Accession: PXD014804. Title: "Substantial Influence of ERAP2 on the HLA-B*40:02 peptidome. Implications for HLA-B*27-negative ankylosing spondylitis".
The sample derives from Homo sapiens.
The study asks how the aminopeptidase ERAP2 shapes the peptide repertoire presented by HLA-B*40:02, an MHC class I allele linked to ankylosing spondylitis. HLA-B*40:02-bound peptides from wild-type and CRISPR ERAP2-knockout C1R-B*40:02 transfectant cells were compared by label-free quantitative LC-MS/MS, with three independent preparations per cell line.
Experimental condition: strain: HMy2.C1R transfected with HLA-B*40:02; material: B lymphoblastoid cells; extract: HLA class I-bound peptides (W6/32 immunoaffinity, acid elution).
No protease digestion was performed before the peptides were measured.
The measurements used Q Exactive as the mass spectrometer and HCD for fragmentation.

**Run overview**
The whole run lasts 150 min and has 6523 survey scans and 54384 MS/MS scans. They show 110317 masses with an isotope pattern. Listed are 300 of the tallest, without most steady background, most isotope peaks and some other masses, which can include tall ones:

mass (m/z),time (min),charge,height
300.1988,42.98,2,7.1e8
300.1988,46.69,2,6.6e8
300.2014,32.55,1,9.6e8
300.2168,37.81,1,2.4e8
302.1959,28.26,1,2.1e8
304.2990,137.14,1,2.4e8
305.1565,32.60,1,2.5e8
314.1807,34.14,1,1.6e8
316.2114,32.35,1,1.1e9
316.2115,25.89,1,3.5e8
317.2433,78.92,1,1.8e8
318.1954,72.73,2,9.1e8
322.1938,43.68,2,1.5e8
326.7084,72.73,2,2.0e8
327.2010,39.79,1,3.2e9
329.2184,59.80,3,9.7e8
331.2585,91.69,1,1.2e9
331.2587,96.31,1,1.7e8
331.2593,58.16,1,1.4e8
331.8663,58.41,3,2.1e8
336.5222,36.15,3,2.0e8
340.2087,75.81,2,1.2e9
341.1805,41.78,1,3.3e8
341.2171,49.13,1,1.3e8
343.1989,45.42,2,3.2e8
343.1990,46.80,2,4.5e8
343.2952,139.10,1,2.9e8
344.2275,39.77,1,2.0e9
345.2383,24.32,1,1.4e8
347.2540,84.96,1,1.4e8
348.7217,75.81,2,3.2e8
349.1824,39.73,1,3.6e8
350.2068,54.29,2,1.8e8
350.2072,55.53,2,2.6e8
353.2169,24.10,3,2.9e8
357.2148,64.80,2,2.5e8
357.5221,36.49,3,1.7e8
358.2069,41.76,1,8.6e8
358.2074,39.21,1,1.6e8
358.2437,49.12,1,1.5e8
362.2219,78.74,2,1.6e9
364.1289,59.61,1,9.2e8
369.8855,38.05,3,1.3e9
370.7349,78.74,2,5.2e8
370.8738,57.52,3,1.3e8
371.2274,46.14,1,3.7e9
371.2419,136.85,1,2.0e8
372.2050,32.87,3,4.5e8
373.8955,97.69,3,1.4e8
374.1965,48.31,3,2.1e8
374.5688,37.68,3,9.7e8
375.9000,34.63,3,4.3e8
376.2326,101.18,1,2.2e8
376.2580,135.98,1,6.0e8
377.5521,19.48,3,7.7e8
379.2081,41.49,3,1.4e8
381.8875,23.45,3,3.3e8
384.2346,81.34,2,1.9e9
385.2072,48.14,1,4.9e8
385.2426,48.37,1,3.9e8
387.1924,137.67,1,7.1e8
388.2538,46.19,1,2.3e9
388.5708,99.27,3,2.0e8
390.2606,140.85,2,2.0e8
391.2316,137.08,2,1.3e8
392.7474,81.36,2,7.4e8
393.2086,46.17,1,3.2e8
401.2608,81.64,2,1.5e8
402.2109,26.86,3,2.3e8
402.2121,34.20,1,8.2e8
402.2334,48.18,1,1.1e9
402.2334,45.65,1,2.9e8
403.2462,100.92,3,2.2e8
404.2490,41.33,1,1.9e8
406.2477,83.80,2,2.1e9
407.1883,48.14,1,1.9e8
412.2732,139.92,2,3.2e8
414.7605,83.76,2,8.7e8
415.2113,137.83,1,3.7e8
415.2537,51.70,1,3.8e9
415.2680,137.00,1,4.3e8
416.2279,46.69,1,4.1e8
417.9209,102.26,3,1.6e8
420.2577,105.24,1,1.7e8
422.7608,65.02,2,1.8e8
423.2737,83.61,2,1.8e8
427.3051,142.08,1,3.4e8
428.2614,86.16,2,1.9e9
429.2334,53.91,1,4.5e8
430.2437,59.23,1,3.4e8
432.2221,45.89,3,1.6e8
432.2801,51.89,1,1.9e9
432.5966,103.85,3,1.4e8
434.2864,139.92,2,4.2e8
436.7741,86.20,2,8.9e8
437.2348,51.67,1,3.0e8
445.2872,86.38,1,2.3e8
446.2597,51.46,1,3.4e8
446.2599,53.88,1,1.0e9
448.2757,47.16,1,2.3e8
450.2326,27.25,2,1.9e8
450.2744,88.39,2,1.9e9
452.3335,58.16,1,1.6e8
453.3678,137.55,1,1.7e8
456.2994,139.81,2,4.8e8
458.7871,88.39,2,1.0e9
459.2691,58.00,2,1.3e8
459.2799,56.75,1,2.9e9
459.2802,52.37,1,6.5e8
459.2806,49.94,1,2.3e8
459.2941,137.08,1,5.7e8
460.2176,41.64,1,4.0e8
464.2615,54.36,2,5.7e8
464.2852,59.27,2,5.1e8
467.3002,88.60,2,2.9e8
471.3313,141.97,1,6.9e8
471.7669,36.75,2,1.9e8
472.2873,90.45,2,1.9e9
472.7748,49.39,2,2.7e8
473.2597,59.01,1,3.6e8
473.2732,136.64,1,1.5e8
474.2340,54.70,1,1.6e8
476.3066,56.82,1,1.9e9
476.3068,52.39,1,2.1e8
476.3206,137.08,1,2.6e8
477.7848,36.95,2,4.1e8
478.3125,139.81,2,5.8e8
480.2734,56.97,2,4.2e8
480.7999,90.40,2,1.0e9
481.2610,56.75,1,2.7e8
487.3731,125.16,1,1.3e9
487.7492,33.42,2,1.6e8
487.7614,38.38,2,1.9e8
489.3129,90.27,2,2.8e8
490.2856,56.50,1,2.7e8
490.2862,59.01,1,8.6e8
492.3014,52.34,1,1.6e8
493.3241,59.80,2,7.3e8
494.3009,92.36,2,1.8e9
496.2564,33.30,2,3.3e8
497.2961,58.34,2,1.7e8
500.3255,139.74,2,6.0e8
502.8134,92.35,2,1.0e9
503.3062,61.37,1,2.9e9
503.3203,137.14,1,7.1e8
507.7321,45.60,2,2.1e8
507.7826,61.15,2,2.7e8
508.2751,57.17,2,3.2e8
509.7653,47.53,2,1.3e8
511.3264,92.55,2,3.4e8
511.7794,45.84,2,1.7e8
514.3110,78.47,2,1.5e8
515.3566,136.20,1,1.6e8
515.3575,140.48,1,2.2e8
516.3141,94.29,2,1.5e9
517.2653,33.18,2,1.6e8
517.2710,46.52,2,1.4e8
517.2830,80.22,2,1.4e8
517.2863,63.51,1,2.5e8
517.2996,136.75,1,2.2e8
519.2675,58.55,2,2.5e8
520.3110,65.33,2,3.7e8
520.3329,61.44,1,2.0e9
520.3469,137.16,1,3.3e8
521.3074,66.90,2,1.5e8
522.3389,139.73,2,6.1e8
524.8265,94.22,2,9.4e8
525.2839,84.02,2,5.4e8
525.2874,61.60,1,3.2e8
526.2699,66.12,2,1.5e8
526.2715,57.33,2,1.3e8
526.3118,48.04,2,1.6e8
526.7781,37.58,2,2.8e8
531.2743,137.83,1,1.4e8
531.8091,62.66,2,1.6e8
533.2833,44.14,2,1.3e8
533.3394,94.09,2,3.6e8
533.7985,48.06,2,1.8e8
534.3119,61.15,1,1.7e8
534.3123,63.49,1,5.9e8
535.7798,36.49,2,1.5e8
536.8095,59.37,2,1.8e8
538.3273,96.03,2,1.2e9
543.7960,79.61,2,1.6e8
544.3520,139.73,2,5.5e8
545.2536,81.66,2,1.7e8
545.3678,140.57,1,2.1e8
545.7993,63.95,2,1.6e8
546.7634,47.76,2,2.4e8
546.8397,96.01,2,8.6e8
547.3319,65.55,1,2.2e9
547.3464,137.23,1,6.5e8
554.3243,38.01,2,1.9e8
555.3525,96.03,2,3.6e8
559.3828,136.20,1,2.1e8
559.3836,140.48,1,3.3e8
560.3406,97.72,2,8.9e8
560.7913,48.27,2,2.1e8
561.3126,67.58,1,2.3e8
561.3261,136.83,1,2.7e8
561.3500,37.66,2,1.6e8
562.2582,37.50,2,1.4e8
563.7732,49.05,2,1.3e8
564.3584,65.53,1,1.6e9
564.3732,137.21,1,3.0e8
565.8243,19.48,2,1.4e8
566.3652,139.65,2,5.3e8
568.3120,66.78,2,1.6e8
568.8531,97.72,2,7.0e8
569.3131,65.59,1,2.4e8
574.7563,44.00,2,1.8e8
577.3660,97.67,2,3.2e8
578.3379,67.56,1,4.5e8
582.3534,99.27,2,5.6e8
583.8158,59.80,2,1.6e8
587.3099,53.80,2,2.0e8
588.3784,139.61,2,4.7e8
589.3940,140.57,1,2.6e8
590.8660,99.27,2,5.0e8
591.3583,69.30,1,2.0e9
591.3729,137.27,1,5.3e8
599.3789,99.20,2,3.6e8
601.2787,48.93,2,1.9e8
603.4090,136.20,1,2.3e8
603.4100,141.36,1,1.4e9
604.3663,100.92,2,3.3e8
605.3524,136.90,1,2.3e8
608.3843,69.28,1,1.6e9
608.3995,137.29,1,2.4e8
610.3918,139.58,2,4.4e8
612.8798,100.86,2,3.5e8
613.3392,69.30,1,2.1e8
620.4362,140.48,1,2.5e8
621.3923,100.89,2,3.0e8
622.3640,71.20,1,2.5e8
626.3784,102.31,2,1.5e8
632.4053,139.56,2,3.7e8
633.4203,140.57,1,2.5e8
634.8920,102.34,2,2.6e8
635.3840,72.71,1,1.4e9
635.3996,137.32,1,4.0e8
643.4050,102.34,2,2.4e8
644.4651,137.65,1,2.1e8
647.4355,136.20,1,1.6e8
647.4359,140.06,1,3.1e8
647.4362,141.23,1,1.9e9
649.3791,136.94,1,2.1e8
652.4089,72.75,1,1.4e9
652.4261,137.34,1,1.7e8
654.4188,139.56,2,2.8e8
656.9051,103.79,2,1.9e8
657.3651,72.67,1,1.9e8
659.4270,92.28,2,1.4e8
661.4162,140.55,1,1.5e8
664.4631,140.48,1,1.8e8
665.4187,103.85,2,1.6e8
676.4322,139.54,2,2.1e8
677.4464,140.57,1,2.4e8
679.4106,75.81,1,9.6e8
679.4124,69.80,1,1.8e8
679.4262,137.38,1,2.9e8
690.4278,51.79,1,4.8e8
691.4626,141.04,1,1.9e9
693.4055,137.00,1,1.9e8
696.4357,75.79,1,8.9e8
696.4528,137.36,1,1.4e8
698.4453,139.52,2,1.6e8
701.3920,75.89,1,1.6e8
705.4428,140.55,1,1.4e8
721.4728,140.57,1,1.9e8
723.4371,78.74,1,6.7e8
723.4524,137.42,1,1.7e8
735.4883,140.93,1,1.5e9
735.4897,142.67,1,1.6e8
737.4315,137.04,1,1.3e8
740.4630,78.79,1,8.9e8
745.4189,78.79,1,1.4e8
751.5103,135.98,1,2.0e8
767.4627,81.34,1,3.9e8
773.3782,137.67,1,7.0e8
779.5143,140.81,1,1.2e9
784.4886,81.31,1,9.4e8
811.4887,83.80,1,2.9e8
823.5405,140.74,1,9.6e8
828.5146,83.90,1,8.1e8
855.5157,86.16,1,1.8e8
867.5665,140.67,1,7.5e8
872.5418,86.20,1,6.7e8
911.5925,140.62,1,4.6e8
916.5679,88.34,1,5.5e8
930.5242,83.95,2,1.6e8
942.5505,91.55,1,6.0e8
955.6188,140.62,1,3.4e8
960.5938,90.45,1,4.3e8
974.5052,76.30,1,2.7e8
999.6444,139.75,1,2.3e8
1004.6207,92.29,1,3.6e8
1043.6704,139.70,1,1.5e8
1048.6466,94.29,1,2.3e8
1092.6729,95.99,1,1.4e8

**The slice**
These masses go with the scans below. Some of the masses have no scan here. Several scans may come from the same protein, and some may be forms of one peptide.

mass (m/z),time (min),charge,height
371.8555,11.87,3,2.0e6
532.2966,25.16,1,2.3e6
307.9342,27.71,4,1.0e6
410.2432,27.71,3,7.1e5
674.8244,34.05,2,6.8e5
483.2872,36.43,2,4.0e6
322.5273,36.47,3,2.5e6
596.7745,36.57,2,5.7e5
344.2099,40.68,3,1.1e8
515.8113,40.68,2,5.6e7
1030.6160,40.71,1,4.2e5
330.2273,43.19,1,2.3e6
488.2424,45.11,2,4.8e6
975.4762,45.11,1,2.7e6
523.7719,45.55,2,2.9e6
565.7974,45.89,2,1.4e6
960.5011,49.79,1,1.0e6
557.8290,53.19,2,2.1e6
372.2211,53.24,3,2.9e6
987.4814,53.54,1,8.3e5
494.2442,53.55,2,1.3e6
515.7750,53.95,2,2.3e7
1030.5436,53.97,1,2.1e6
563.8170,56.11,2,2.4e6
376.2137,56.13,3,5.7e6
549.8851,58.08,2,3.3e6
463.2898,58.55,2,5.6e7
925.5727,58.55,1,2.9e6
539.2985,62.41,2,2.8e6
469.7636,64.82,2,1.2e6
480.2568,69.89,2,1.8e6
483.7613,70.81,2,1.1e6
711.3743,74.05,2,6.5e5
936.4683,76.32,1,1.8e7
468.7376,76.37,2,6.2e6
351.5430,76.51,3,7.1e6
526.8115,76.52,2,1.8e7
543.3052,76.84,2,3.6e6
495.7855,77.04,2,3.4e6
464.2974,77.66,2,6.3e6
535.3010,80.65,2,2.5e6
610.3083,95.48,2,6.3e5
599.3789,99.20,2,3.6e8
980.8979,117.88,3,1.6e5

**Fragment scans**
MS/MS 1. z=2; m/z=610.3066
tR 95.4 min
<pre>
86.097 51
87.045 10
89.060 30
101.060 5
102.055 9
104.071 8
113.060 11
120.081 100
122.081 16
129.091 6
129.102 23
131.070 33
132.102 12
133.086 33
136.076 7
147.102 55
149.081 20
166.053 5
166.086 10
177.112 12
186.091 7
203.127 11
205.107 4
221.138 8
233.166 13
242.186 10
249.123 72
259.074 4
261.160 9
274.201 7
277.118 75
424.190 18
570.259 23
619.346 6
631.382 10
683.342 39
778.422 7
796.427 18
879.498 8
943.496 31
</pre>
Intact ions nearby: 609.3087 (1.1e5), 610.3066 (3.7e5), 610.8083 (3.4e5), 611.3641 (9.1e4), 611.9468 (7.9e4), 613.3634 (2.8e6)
Putative IDs:
  FEFILKEM[+15.9949]F (prob. 0.99)
Annotation: {"166.086": "y1", "570.259": "y4", "683.342": "y5", "796.427": "y6", "943.496": "y7", "277.118": "b2", "424.190": "b3", "619.346": "y5-CH4SO", "778.422": "y6-H2O", "879.498": "y7-CH4SO", "249.123": "a2", "233.166": "int(FI-CO)", "242.186": "int(LK)", "261.160": "int(FI)", "86.097": "immonium L/I", "102.055": "immonium E", "120.081": "immonium F"}

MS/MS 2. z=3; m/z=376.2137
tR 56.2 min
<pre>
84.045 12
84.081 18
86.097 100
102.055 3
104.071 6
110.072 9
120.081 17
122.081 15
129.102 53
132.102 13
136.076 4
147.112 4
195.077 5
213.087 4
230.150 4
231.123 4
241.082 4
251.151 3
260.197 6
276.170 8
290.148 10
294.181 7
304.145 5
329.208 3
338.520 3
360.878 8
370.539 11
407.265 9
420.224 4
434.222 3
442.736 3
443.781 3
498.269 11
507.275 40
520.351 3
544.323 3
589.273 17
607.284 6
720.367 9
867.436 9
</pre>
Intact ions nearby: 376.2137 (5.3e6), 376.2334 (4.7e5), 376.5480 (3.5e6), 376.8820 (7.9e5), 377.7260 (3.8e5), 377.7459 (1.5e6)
Putative IDs:
  [-17.0265]-QETKHIFKI (prob. 0.99)
Annotation: {"132.102": "y1", "260.197": "y2", "407.265": "y3", "520.351": "y4", "329.208": "y5++", "443.781": "y7++", "241.082": "b2", "607.284": "b5", "304.145": "b5++", "720.367": "b6", "867.436": "b7", "434.222": "b7++", "498.269": "b8++", "589.273": "b5-H2O", "84.045": "a1", "213.087": "a2", "370.539": "prec-NH3+++", "230.150": "int(TK)", "251.151": "int(HI)", "276.170": "int(FK)", "84.081": "immonium K-NH3", "86.097": "immonium L/I", "102.055": "immonium E", "110.072": "immonium H", "120.081": "immonium F"}

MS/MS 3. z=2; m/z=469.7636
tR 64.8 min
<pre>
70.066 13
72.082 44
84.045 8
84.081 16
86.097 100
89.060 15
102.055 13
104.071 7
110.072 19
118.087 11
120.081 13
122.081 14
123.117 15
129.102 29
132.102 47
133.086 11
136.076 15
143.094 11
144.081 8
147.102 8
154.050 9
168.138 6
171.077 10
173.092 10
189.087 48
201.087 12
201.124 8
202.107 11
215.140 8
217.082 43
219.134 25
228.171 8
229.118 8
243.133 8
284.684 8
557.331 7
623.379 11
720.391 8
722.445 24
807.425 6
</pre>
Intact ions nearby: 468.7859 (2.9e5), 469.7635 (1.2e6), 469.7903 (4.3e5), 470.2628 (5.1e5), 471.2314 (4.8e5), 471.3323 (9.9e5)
Putative IDs:
  SEVKIYSL (prob. 0.95)
Annotation: {"132.102": "y1", "219.134": "y2", "623.379": "y5", "722.445": "y6", "217.082": "b2", "557.331": "b5", "720.391": "b6", "807.425": "b7", "201.124": "y2-H2O", "189.087": "a2", "228.171": "int(VK)", "229.118": "int(EV)", "72.082": "immonium V", "84.045": "immonium E-H2O", "84.081": "immonium K-NH3", "86.097": "immonium L/I", "102.055": "immonium E", "136.076": "immonium Y"}

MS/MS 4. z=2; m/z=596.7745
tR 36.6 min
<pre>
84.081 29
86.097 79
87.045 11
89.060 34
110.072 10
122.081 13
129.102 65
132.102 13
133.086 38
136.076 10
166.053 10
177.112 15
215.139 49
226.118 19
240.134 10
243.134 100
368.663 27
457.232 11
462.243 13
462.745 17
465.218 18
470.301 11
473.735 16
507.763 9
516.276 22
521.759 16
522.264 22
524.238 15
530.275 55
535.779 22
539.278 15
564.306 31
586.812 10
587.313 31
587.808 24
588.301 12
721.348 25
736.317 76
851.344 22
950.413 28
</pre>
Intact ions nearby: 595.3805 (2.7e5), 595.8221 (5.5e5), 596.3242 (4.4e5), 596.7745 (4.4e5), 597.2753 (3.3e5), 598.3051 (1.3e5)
Putative IDs:
  IEVDPDTKEM[+15.9949] (prob. 0.99)
Annotation: {"166.053": "y1", "524.238": "y4", "736.317": "y6", "368.663": "y6++", "851.344": "y7", "950.413": "y8", "243.134": "b2", "457.232": "b4", "215.139": "a2", "84.081": "immonium K-NH3", "86.097": "immonium L/I"}

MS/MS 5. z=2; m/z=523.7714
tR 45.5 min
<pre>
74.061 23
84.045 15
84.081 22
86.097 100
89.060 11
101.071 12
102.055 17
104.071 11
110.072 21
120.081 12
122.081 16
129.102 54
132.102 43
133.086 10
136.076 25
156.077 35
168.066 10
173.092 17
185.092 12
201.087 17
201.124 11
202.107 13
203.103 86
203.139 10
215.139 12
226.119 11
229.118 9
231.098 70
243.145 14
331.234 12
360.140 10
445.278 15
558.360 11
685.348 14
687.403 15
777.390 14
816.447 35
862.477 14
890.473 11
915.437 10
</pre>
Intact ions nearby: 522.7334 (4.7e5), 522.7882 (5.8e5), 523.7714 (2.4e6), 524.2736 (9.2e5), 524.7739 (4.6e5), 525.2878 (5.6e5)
Putative IDs:
  TEEEINKAL (prob. 0.99)
Annotation: {"132.102": "y1", "203.139": "y2", "331.234": "y3", "445.278": "y4", "558.360": "y5", "687.403": "y6", "816.447": "y7", "231.098": "b2", "360.140": "b3", "915.437": "b8", "74.061": "a1", "203.103": "a2", "243.145": "int(NK)", "84.045": "immonium E-H2O", "84.081": "immonium K-NH3", "86.097": "immonium L/I", "102.055": "immonium E"}

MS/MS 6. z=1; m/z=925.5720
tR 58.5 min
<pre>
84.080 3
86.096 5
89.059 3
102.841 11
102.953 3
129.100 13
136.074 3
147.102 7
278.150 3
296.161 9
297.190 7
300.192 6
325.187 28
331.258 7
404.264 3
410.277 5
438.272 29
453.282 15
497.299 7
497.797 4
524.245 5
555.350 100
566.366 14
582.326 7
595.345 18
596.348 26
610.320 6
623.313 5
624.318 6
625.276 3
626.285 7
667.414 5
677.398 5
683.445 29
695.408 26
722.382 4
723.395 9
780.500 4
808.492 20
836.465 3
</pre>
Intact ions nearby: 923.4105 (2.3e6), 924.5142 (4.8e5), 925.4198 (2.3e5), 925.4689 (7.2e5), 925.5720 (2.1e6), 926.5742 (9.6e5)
Putative IDs:
  IEKPGGIIV (prob. 0.99)
Annotation: {"555.350": "y6", "683.445": "y7", "582.326": "b6", "695.408": "b7", "808.492": "b8", "677.398": "b7-H2O", "667.414": "a7", "780.500": "a8", "325.187": "int(PGGI)", "438.272": "int(PGGII)", "84.080": "immonium K-NH3", "86.096": "immonium L/I"}

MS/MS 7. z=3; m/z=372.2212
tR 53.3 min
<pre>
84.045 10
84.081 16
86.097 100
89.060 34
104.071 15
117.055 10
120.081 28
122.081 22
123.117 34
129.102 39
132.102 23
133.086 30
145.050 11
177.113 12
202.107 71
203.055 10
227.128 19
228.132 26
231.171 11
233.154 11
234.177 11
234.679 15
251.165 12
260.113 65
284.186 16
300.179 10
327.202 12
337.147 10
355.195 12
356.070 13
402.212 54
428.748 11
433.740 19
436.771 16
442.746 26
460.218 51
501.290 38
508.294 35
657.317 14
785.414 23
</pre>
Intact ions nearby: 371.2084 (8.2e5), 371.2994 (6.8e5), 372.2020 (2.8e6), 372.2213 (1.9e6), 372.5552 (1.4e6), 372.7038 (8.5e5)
Putative IDs:
  VERELEKVL (prob. 0.90)
Annotation: {"132.102": "y1", "231.171": "y2", "508.294": "y8++", "442.746": "b7++", "433.740": "b7-H2O++", "84.045": "immonium E-H2O", "84.081": "immonium K-NH3", "86.097": "immonium L/I"}

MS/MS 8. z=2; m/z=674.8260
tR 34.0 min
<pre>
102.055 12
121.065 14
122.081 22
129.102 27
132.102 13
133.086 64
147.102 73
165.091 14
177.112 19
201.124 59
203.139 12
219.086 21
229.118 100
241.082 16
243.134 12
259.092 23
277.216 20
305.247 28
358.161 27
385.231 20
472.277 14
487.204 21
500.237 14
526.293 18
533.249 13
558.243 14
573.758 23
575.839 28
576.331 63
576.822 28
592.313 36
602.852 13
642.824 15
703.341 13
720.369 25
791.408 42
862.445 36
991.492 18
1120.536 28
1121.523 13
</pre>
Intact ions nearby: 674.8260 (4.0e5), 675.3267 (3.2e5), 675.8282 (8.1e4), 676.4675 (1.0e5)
Putative IDs:
  VEEEAAQKNM[+15.9949]AL (prob. 0.99)
Annotation: {"132.102": "y1", "203.139": "y2", "592.313": "y5", "720.369": "y6", "791.408": "y7", "862.445": "y8", "991.492": "y9", "1120.536": "y10", "229.118": "b2", "358.161": "b3", "487.204": "b4", "558.243": "b5", "500.237": "b9++", "573.758": "b10++", "703.341": "y6-NH3", "201.124": "a2", "642.824": "prec-CH4SO++", "241.082": "int(EE-H2O)", "259.092": "int(EE)", "102.055": "immonium E"}

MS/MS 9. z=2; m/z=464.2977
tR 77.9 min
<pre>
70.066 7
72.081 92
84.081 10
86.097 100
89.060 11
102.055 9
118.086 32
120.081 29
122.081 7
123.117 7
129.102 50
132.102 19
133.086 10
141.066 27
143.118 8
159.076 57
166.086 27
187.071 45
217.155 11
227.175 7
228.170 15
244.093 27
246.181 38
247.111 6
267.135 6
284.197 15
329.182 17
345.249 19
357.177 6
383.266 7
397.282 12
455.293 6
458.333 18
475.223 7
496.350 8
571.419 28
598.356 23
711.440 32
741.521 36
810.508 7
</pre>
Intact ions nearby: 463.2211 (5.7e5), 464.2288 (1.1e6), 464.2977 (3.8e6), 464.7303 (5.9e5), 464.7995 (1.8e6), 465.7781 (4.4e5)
Putative IDs:
  GEGLLIVKV (prob. 0.98)
Annotation: {"118.086": "y1", "246.181": "y2", "345.249": "y3", "458.333": "y4", "571.419": "y5", "741.521": "y7", "187.071": "b2", "244.093": "b3", "357.177": "b4", "810.508": "b8", "228.170": "y2-H2O", "159.076": "a2", "329.182": "a4", "455.293": "prec-H2O++", "227.175": "int(LL)", "284.197": "int(GLL)", "397.282": "int(GLLI)", "72.081": "immonium V", "84.081": "immonium K-NH3", "86.097": "immonium L/I", "102.055": "immonium E"}

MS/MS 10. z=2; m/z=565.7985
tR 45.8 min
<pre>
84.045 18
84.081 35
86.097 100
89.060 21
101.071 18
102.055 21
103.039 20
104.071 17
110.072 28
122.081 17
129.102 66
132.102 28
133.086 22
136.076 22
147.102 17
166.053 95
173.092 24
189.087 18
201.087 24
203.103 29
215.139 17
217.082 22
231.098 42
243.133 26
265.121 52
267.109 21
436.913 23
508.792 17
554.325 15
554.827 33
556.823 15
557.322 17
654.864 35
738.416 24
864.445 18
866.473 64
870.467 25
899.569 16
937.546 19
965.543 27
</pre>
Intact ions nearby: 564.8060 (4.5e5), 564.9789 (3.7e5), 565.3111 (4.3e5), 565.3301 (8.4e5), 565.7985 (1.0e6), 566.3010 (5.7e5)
Putative IDs:
  IEREPLQVM[+15.9949] (prob. 0.99)
Annotation: {"166.053": "y1", "265.121": "y2", "243.133": "b2", "738.416": "b6", "866.473": "b7", "965.543": "b8", "215.139": "a2", "937.546": "a8", "84.045": "immonium E-H2O", "86.097": "immonium L/I", "101.071": "immonium Q", "102.055": "immonium E"}

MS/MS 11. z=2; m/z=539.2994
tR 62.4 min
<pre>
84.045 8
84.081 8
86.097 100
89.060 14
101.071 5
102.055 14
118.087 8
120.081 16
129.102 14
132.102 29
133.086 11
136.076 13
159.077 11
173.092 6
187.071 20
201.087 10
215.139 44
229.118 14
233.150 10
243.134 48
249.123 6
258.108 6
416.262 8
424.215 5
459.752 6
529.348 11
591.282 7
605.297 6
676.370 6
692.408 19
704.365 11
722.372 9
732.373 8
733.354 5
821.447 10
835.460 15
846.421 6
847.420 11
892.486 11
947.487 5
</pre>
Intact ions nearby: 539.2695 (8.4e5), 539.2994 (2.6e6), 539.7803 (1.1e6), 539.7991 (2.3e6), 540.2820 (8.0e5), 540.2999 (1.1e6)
Putative IDs:
  LEISKM[+15.9949]EVL (prob. 0.99)
Annotation: {"132.102": "y1", "722.372": "y6", "835.460": "y7", "243.134": "b2", "847.420": "b7", "424.215": "b7++", "704.365": "y6-H2O", "215.139": "a2", "229.118": "int(EV)", "84.045": "immonium E-H2O", "84.081": "immonium K-NH3", "86.097": "immonium L/I", "102.055": "immonium E"}

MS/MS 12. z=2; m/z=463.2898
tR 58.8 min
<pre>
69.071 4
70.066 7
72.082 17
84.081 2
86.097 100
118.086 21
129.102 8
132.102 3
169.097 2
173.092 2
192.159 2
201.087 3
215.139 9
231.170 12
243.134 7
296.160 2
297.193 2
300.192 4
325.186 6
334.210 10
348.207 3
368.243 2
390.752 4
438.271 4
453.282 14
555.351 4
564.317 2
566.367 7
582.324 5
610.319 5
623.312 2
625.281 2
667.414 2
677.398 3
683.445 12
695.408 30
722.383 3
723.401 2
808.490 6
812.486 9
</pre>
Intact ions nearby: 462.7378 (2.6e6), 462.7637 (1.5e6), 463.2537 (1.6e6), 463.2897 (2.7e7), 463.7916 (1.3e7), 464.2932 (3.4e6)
The same neutral mass as scan 6, in a different charge state and at about the same time. Recurring here: scan 6's b6, b7, b8, y6 and y7.
Putative IDs:
  IEKPGGIIV (prob. 0.99)
Annotation: {"118.086": "y1", "231.170": "y2", "555.351": "y6", "683.445": "y7", "812.486": "y8", "243.134": "b2", "582.324": "b6", "695.408": "b7", "348.207": "b7++", "808.490": "b8", "564.317": "b6-H2O", "677.398": "b7-H2O", "215.139": "a2", "667.414": "a7", "325.186": "int(PGGI)", "438.271": "int(PGGII)", "70.066": "immonium P", "72.082": "immonium V", "84.081": "immonium K-NH3", "86.097": "immonium L/I"}

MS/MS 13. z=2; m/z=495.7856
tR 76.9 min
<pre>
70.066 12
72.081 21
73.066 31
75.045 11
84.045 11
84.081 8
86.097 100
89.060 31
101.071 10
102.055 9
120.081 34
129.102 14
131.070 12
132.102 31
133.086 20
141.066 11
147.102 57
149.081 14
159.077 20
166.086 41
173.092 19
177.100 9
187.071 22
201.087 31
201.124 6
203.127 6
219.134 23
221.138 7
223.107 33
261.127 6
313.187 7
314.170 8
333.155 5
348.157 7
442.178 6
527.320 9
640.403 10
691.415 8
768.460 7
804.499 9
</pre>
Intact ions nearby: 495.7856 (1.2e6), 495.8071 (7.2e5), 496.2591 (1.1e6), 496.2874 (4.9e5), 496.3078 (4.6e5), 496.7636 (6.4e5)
Putative IDs:
  GEIKVLQGF (prob. 0.99)
Annotation: {"166.086": "y1", "223.107": "y2", "691.415": "y6", "804.499": "y7", "187.071": "b2", "527.320": "b5", "640.403": "b6", "768.460": "b7", "333.155": "y3-H2O", "159.077": "a2", "72.081": "immonium V", "84.045": "immonium E-H2O", "84.081": "immonium K-NH3", "86.097": "immonium L/I", "101.071": "immonium Q", "102.055": "immonium E", "120.081": "immonium F"}

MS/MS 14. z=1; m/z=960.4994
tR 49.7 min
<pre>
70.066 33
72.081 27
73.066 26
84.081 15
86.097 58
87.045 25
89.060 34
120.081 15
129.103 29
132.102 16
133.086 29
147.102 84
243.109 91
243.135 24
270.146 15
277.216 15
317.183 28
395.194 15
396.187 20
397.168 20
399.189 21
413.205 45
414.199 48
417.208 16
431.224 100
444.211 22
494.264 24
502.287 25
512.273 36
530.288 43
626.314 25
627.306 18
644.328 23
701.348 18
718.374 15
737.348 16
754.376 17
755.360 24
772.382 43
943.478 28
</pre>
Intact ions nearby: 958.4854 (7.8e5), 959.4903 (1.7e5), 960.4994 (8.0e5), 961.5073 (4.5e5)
Putative IDs:
  LESTVNQGL (prob. 0.99)
Annotation: {"132.102": "y1", "317.183": "y3", "431.224": "y4", "718.374": "y7", "243.135": "b2", "530.288": "b5", "644.328": "b6", "772.382": "b7", "414.199": "y4-NH3", "701.348": "y7-NH3", "413.205": "b4-H2O", "512.273": "b5-H2O", "626.314": "b6-H2O", "627.306": "b6-NH3", "754.376": "b7-H2O", "755.360": "b7-NH3", "502.287": "a5", "943.478": "prec-NH3", "243.109": "int(NQ)", "72.081": "immonium V", "86.097": "immonium L/I"}

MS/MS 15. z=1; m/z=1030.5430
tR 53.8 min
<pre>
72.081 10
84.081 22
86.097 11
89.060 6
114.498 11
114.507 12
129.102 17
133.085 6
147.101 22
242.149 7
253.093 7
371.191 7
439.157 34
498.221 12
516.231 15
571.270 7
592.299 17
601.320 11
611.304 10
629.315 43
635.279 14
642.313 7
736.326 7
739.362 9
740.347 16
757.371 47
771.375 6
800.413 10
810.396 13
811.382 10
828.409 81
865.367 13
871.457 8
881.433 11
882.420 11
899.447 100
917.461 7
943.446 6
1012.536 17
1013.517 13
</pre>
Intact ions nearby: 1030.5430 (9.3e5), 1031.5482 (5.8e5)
Putative IDs:
  KEEELQAAL (prob. 0.99)
Annotation: {"516.231": "b4", "629.315": "b5", "757.371": "b6", "828.409": "b7", "899.447": "b8", "498.221": "b4-H2O", "611.304": "b5-H2O", "739.362": "b6-H2O", "740.347": "b6-NH3", "810.396": "b7-H2O", "811.382": "b7-NH3", "881.433": "b8-H2O", "882.420": "b8-NH3", "601.320": "a5", "800.413": "a7", "871.457": "a8", "1012.536": "prec-H2O", "1013.517": "prec-NH3", "242.149": "int(LQ)", "371.191": "int(ELQ)", "84.081": "immonium K-NH3", "86.097": "immonium L/I"}

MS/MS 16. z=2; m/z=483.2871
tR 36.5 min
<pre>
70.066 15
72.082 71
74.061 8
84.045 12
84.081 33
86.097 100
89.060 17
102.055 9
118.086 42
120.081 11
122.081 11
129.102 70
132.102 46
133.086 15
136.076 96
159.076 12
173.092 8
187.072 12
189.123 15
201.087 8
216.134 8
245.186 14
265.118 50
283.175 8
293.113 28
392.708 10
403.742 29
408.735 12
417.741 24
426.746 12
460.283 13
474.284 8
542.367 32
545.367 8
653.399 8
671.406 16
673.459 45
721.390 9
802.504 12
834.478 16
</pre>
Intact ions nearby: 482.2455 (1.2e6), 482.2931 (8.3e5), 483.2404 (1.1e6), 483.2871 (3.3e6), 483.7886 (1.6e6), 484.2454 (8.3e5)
Putative IDs:
  YEKKATLI (prob. 0.99)
Annotation: {"132.102": "y1", "245.186": "y2", "545.367": "y5", "673.459": "y6", "802.504": "y7", "293.113": "b2", "721.390": "b6", "834.478": "b7", "417.741": "b7++", "408.735": "b7-H2O++", "265.118": "a2", "474.284": "prec-H2O++", "173.092": "int(AT)", "74.061": "immonium T", "84.045": "immonium E-H2O", "84.081": "immonium K-NH3", "86.097": "immonium L/I", "102.055": "immonium E", "136.076": "immonium Y"}

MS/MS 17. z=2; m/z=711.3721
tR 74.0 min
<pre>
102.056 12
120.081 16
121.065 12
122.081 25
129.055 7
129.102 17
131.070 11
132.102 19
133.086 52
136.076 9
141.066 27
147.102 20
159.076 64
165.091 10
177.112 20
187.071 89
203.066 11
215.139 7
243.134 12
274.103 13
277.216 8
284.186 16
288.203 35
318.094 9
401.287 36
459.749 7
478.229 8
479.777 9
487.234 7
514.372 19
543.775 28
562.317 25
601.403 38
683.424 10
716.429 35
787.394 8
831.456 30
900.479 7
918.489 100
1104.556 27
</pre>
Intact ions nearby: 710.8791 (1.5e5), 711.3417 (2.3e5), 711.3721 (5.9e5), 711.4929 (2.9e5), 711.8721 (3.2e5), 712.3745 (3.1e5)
Putative IDs: unidentified

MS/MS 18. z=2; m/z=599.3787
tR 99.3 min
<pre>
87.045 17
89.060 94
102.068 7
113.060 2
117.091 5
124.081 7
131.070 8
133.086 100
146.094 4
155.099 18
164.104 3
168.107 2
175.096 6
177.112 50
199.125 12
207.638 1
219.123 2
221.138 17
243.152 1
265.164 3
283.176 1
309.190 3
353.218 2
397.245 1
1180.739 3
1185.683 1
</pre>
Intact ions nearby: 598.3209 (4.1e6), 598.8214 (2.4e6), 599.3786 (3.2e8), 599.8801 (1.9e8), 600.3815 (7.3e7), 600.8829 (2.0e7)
Putative IDs: not identified

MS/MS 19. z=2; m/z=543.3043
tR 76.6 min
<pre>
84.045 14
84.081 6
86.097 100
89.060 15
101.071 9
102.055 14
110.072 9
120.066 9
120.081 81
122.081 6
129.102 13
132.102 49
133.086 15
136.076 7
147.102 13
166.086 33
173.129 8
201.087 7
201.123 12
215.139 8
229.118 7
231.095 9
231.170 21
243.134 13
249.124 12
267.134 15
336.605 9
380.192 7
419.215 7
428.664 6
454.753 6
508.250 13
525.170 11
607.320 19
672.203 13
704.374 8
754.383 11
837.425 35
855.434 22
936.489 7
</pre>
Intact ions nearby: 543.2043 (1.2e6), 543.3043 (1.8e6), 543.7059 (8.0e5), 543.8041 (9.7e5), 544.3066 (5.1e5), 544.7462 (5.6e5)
Putative IDs:
  LEHQVFTVL (prob. 0.99)
Annotation: {"132.102": "y1", "231.170": "y2", "243.134": "b2", "380.192": "b3", "508.250": "b4", "607.320": "b5", "754.383": "b6", "855.434": "b7", "837.425": "b7-H2O", "419.215": "b7-H2O++", "936.489": "b8-H2O", "215.139": "a2", "173.129": "int(TV-CO)", "201.123": "int(TV)", "249.124": "int(FT)", "84.045": "immonium E-H2O", "86.097": "immonium L/I", "101.071": "immonium Q", "102.055": "immonium E", "110.072": "immonium H", "120.081": "immonium F"}

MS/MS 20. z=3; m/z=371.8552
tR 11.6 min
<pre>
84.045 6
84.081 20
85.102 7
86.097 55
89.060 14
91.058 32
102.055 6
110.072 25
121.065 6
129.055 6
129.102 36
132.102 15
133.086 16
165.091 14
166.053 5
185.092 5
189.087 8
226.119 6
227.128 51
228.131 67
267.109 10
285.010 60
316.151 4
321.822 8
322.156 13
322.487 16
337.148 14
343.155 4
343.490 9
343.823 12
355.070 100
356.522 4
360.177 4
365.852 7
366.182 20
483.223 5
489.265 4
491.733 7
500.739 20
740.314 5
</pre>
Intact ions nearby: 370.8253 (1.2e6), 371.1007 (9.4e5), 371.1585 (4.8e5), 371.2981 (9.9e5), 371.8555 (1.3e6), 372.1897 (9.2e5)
Putative IDs:
  HEKTEDNKL (prob. 0.99)
Annotation: {"132.102": "y1", "489.265": "y4", "360.177": "y6++", "267.109": "b2", "740.314": "b6", "491.733": "b8++", "483.223": "b8-NH3++", "365.852": "prec-H2O+++", "366.182": "prec-NH3+++", "84.045": "immonium E-H2O", "84.081": "immonium K-NH3", "86.097": "immonium L/I", "102.055": "immonium E", "110.072": "immonium H"}

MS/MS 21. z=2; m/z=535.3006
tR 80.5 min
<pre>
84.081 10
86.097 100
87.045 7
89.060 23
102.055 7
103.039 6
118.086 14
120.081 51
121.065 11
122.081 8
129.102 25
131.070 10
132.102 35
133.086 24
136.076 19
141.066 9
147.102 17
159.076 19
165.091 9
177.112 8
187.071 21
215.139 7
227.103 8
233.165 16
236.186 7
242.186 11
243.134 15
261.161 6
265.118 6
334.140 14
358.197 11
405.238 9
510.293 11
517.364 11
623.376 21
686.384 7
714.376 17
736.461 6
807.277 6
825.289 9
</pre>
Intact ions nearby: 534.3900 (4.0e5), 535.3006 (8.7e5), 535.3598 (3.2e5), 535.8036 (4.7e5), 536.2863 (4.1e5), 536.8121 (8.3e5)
Putative IDs:
  GEFILKTYV (prob. 0.99)
Annotation: {"118.086": "y1", "510.293": "y4", "623.376": "y5", "736.461": "y6", "187.071": "b2", "334.140": "b3", "159.076": "a2", "233.165": "int(FI-CO)", "242.186": "int(LK)", "261.161": "int(FI)", "265.118": "int(TY)", "84.081": "immonium K-NH3", "86.097": "immonium L/I", "102.055": "immonium E", "120.081": "immonium F", "136.076": "immonium Y"}

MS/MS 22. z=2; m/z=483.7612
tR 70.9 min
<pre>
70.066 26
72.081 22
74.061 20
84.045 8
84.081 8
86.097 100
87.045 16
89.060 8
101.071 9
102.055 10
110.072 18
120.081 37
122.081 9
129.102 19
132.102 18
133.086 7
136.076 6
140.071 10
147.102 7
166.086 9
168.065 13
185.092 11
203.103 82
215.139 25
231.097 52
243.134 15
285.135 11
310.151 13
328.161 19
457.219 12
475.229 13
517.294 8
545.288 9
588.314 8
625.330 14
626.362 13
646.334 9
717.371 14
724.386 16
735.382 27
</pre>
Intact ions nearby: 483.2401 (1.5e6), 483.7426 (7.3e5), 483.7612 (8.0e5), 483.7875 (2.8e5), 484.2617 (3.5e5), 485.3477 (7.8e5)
Putative IDs:
  LETDTFKL (prob. 0.70)
Annotation: {"132.102": "y1", "724.386": "y6", "243.134": "b2", "215.139": "a2", "74.061": "immonium T", "84.045": "immonium E-H2O", "84.081": "immonium K-NH3", "86.097": "immonium L/I", "102.055": "immonium E", "120.081": "immonium F"}

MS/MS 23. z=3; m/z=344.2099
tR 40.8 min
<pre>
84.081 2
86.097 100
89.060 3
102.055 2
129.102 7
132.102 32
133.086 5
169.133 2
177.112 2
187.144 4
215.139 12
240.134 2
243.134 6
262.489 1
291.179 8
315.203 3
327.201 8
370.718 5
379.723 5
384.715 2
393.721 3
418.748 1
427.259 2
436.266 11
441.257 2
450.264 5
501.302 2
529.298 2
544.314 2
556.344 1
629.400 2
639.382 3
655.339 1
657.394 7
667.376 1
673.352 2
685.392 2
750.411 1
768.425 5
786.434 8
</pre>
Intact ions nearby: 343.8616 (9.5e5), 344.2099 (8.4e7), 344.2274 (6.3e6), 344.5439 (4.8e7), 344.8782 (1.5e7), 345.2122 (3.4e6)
Putative IDs:
  LEKGKETLL (prob. 0.98)
Annotation: {"132.102": "y1", "243.134": "b2", "556.344": "b5", "685.392": "b6", "786.434": "b7", "393.721": "b7++", "450.264": "b8++", "177.112": "b3-H2O++", "667.376": "b6-H2O", "768.425": "b7-H2O", "384.715": "b7-H2O++", "441.257": "b8-H2O++", "215.139": "a2", "657.394": "a6", "84.081": "immonium K-NH3", "86.097": "immonium L/I", "102.055": "immonium E"}

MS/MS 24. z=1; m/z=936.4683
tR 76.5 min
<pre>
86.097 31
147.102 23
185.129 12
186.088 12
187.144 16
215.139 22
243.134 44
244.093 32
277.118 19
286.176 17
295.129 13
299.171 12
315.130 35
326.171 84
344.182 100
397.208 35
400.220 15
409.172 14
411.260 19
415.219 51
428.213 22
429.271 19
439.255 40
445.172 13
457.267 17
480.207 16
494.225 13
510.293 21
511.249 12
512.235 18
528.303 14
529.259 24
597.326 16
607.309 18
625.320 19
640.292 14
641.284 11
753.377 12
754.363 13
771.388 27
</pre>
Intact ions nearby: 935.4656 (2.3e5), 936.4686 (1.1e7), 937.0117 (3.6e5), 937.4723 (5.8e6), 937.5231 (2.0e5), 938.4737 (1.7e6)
Putative IDs:
  IETIANEF (prob. 0.99)
Annotation: {"295.129": "y2", "409.172": "y3", "480.207": "y4", "243.134": "b2", "344.182": "b3", "457.267": "b4", "528.303": "b5", "771.388": "b7", "277.118": "y2-H2O", "439.255": "b4-H2O", "510.293": "b5-H2O", "625.320": "b6-NH3", "753.377": "b7-H2O", "754.363": "b7-NH3", "215.139": "a2", "429.271": "a4", "185.129": "int(IA)", "186.088": "int(AN)", "244.093": "int(NE)", "286.176": "int(TIA)", "299.171": "int(IAN)", "315.130": "int(ANE)", "400.220": "int(TIAN)", "415.219": "int(ETIA)", "428.213": "int(IANE)", "86.097": "immonium L/I"}

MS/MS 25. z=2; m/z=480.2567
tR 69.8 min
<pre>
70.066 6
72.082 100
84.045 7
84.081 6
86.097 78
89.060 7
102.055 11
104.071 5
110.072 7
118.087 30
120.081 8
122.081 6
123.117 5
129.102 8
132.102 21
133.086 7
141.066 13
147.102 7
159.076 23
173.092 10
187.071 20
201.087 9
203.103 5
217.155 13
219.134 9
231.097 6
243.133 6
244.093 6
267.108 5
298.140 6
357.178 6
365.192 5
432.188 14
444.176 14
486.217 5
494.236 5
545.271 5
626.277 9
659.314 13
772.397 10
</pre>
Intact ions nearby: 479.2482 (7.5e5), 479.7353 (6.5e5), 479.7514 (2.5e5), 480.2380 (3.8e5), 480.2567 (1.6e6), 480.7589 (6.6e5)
Putative IDs:
  NELEASVVV (prob. 0.98)
Annotation: {"118.087": "y1", "217.155": "y2", "244.093": "b2", "357.178": "b3", "486.217": "b4", "626.277": "b6-H2O", "141.066": "int(AS-H2O)", "159.076": "int(AS)", "173.092": "int(EA-CO)", "201.087": "int(EA)", "243.133": "int(EL)", "72.082": "immonium V", "84.045": "immonium E-H2O", "86.097": "immonium L/I", "102.055": "immonium E"}

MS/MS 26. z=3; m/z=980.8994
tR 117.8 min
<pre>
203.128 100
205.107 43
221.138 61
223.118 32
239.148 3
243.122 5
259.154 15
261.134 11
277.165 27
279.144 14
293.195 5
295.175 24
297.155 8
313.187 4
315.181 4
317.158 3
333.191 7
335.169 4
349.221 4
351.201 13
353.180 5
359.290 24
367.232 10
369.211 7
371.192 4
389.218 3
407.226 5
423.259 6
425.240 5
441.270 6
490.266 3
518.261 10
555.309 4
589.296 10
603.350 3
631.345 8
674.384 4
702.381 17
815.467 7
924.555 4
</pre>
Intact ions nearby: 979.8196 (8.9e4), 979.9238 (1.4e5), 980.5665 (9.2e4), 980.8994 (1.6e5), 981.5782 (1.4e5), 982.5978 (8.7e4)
Putative IDs: unassigned

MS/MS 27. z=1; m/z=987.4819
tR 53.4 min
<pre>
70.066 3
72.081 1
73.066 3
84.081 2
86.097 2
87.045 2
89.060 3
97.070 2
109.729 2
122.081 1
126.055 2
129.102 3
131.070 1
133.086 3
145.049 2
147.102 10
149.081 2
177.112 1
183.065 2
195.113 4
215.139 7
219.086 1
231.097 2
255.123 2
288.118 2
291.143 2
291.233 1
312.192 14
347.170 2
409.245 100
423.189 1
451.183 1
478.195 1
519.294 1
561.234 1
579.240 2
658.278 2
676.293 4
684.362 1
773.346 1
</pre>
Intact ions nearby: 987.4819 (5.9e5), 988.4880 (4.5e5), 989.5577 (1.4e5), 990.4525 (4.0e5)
Putative IDs:
  TEGYQPPPV (prob. 0.99)
Annotation: {"215.139": "y2", "312.192": "y3", "409.245": "y4", "231.097": "b2", "288.118": "b3", "451.183": "b4", "579.240": "b5", "676.293": "b6", "773.346": "b7", "561.234": "b5-H2O", "658.278": "b6-H2O", "423.189": "a4", "195.113": "int(PP)", "478.195": "int(EGYQ)", "70.066": "immonium P", "72.081": "immonium V"}

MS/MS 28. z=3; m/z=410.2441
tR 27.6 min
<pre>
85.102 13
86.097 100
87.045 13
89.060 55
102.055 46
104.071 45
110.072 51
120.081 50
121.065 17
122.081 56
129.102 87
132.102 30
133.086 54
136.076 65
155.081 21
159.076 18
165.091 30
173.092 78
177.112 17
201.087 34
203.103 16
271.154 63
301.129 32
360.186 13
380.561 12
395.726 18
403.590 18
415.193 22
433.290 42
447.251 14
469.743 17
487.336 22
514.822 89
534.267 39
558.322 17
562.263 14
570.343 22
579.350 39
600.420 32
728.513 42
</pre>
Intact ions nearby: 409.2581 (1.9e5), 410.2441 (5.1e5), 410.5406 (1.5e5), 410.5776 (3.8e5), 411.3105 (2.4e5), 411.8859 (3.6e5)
Putative IDs:
  AEYHKLARKL (prob. 0.99)
Annotation: {"132.102": "y1", "487.336": "y4", "600.420": "y5", "728.513": "y6", "433.290": "y7++", "514.822": "y8++", "579.350": "y9++", "201.087": "b2", "570.343": "y9-H2O++", "173.092": "a2", "301.129": "int(YH)", "86.097": "immonium L/I", "102.055": "immonium E", "110.072": "immonium H", "136.076": "immonium Y"}

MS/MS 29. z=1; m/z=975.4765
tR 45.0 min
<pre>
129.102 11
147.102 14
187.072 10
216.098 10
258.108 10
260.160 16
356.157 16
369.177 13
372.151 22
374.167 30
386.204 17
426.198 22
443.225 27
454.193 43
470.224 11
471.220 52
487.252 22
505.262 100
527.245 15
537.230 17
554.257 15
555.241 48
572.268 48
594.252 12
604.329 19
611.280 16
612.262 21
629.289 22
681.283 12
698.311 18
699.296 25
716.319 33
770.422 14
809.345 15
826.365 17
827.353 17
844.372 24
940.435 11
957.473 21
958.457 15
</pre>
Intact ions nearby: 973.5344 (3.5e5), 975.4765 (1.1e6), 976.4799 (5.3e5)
Putative IDs:
  GEANVTGSQL (prob. 0.99)
Annotation: {"260.160": "y2", "505.262": "y5", "604.329": "y6", "187.072": "b2", "258.108": "b3", "372.151": "b4", "471.220": "b5", "572.268": "b6", "629.289": "b7", "716.319": "b8", "844.372": "b9", "386.204": "y4-H2O", "487.252": "y5-H2O", "454.193": "b5-NH3", "554.257": "b6-H2O", "555.241": "b6-NH3", "611.280": "b7-H2O", "612.262": "b7-NH3", "698.311": "b8-H2O", "699.296": "b8-NH3", "826.365": "b9-H2O", "827.353": "b9-NH3", "443.225": "a5", "216.098": "int(SQ)", "374.167": "int(TGSQ)"}

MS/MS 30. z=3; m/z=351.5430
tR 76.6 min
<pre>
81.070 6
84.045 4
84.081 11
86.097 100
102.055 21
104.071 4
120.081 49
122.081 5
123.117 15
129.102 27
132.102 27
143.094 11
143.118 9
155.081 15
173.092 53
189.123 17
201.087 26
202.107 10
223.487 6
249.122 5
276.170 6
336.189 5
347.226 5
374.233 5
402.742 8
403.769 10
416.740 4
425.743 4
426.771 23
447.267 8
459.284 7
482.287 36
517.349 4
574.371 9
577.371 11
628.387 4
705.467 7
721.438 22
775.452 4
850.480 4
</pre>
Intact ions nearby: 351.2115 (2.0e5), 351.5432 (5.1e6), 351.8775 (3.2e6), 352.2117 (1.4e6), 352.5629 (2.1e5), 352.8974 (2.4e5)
Putative IDs:
  AEFKKIFGL (prob. 0.99)
Annotation: {"132.102": "y1", "189.123": "y2", "336.189": "y3", "577.371": "y5", "705.467": "y6", "426.771": "y7++", "201.087": "b2", "482.287": "y8-H2O++", "173.092": "a2", "276.170": "int(FK)", "517.349": "int(FKKI)", "84.045": "immonium E-H2O", "84.081": "immonium K-NH3", "86.097": "immonium L/I", "102.055": "immonium E", "120.081": "immonium F"}

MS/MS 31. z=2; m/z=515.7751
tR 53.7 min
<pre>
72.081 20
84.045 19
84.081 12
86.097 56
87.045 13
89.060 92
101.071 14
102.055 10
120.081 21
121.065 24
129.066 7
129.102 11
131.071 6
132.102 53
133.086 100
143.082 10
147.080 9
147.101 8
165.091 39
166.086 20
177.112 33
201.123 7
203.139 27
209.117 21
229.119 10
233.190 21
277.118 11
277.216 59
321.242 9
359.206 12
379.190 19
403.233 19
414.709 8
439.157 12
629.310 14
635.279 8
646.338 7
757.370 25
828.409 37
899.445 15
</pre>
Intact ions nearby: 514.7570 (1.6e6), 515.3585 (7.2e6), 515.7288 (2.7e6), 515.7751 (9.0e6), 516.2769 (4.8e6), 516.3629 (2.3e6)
The same neutral mass as scan 15, at another charge and at about the same time. The peaks in common include scan 15's b5, b6, b7 and b8.
Putative IDs:
  KEEELQAAL (prob. 0.99)
Annotation: {"132.102": "y1", "203.139": "y2", "629.310": "b5", "757.370": "b6", "379.190": "b6++", "828.409": "b7", "414.709": "b7++", "899.445": "b8", "84.045": "immonium E-H2O", "84.081": "immonium K-NH3", "86.097": "immonium L/I", "101.071": "immonium Q", "102.055": "immonium E"}

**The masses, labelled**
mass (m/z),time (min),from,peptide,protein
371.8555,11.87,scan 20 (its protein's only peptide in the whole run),HEKTEDNKL,ZC3H13 (rests on one peptide)
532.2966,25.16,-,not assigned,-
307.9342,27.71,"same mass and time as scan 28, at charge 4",AEYHKLARKL,NDC80
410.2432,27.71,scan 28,AEYHKLARKL,NDC80
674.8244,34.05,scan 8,VEEEAAQKNM[+15.9949]AL,MYH9
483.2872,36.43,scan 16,YEKKATLI,NDC80
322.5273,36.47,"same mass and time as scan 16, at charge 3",YEKKATLI,NDC80
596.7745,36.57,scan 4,IEVDPDTKEM[+15.9949],RPS17
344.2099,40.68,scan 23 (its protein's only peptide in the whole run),LEKGKETLL,HLA-E (rests on one peptide)
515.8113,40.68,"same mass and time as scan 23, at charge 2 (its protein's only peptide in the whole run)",LEKGKETLL,HLA-E (rests on one peptide)
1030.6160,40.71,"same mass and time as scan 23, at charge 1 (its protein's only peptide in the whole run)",LEKGKETLL,HLA-E (rests on one peptide)
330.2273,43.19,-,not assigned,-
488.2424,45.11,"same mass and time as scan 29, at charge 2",GEANVTGSQL,LRIF1
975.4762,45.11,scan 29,GEANVTGSQL,LRIF1
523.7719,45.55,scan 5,TEEEINKAL,NDC80
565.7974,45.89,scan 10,IEREPLQVM[+15.9949],TEX10
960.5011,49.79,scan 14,LESTVNQGL,NDC80
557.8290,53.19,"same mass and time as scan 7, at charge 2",VERELEKVL,RMND5A
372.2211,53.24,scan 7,VERELEKVL,RMND5A
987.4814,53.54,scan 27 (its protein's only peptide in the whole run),TEGYQPPPV,Putative synaptogyrin-2 like protein (A8MWL6) (or a close relative) (rests on one peptide)
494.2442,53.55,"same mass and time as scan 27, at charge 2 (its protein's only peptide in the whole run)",TEGYQPPPV,Putative synaptogyrin-2 like protein (A8MWL6) (or a close relative) (rests on one peptide)
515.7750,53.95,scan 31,KEEELQAAL,MYH9 (or a close relative)
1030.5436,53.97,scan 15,KEEELQAAL,MYH9 (or a close relative)
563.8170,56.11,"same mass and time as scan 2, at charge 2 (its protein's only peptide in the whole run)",[-17.0265]-QETKHIFKI,POP4 (rests on one peptide)
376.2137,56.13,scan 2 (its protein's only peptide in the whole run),[-17.0265]-QETKHIFKI,POP4 (rests on one peptide)
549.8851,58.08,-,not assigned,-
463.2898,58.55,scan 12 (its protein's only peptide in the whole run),IEKPGGIIV,CRLF3 (rests on one peptide)
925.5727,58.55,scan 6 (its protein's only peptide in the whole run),IEKPGGIIV,CRLF3 (rests on one peptide)
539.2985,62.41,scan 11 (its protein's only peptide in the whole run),LEISKM[+15.9949]EVL,MAGEF1 (rests on one peptide)
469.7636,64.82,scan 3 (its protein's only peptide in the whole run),SEVKIYSL,KDM3A (rests on one peptide)
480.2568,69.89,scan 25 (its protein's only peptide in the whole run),NELEASVVV,MKNK2 (rests on one peptide)
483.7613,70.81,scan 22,LETDTFKL (uncertain),"TRAPPC4, if the peptide is right"
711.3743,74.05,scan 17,not assigned,-
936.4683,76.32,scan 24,IETIANEF,HSPH1
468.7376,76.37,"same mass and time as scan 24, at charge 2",IETIANEF,HSPH1
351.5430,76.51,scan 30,AEFKKIFGL,LRIF1
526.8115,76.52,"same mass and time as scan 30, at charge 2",AEFKKIFGL,LRIF1
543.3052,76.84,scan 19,LEHQVFTVL,CLP1
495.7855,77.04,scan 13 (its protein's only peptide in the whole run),GEIKVLQGF,GOPC (rests on one peptide)
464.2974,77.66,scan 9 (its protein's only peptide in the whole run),GEGLLIVKV,ZNF213 (rests on one peptide)
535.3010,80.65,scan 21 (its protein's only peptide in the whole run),GEFILKTYV,SENP6 (rests on one peptide)
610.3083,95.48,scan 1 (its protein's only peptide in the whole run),FEFILKEM[+15.9949]F,WASHC5 (rests on one peptide)
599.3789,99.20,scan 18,"likely an ethoxylated polymer, one of a series 44.026 Da apart in neutral mass",-
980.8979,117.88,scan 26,not assigned,-

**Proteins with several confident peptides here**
- Scans 5, 14, 16 and 28: 4 peptides of Kinetochore protein NDC80 homolog (NDC80, O14777). These scans cover residues 413-422, 468-476, 542-550 and 630-637 of its 642 residues.
- Scans 8, 15 and 31: 2 peptides of Myosin-9 (MYH9, P35579). These scans cover residues 1081-1089 and 1092-1103 of its 1960 residues. 1 of the peptides could also come from a close relative.
- Scans 29 and 30: 2 peptides of Ligand-dependent nuclear receptor-interacting factor 1 (LRIF1, Q5T3J3). These scans cover residues 568-576 and 656-665 of its 769 residues.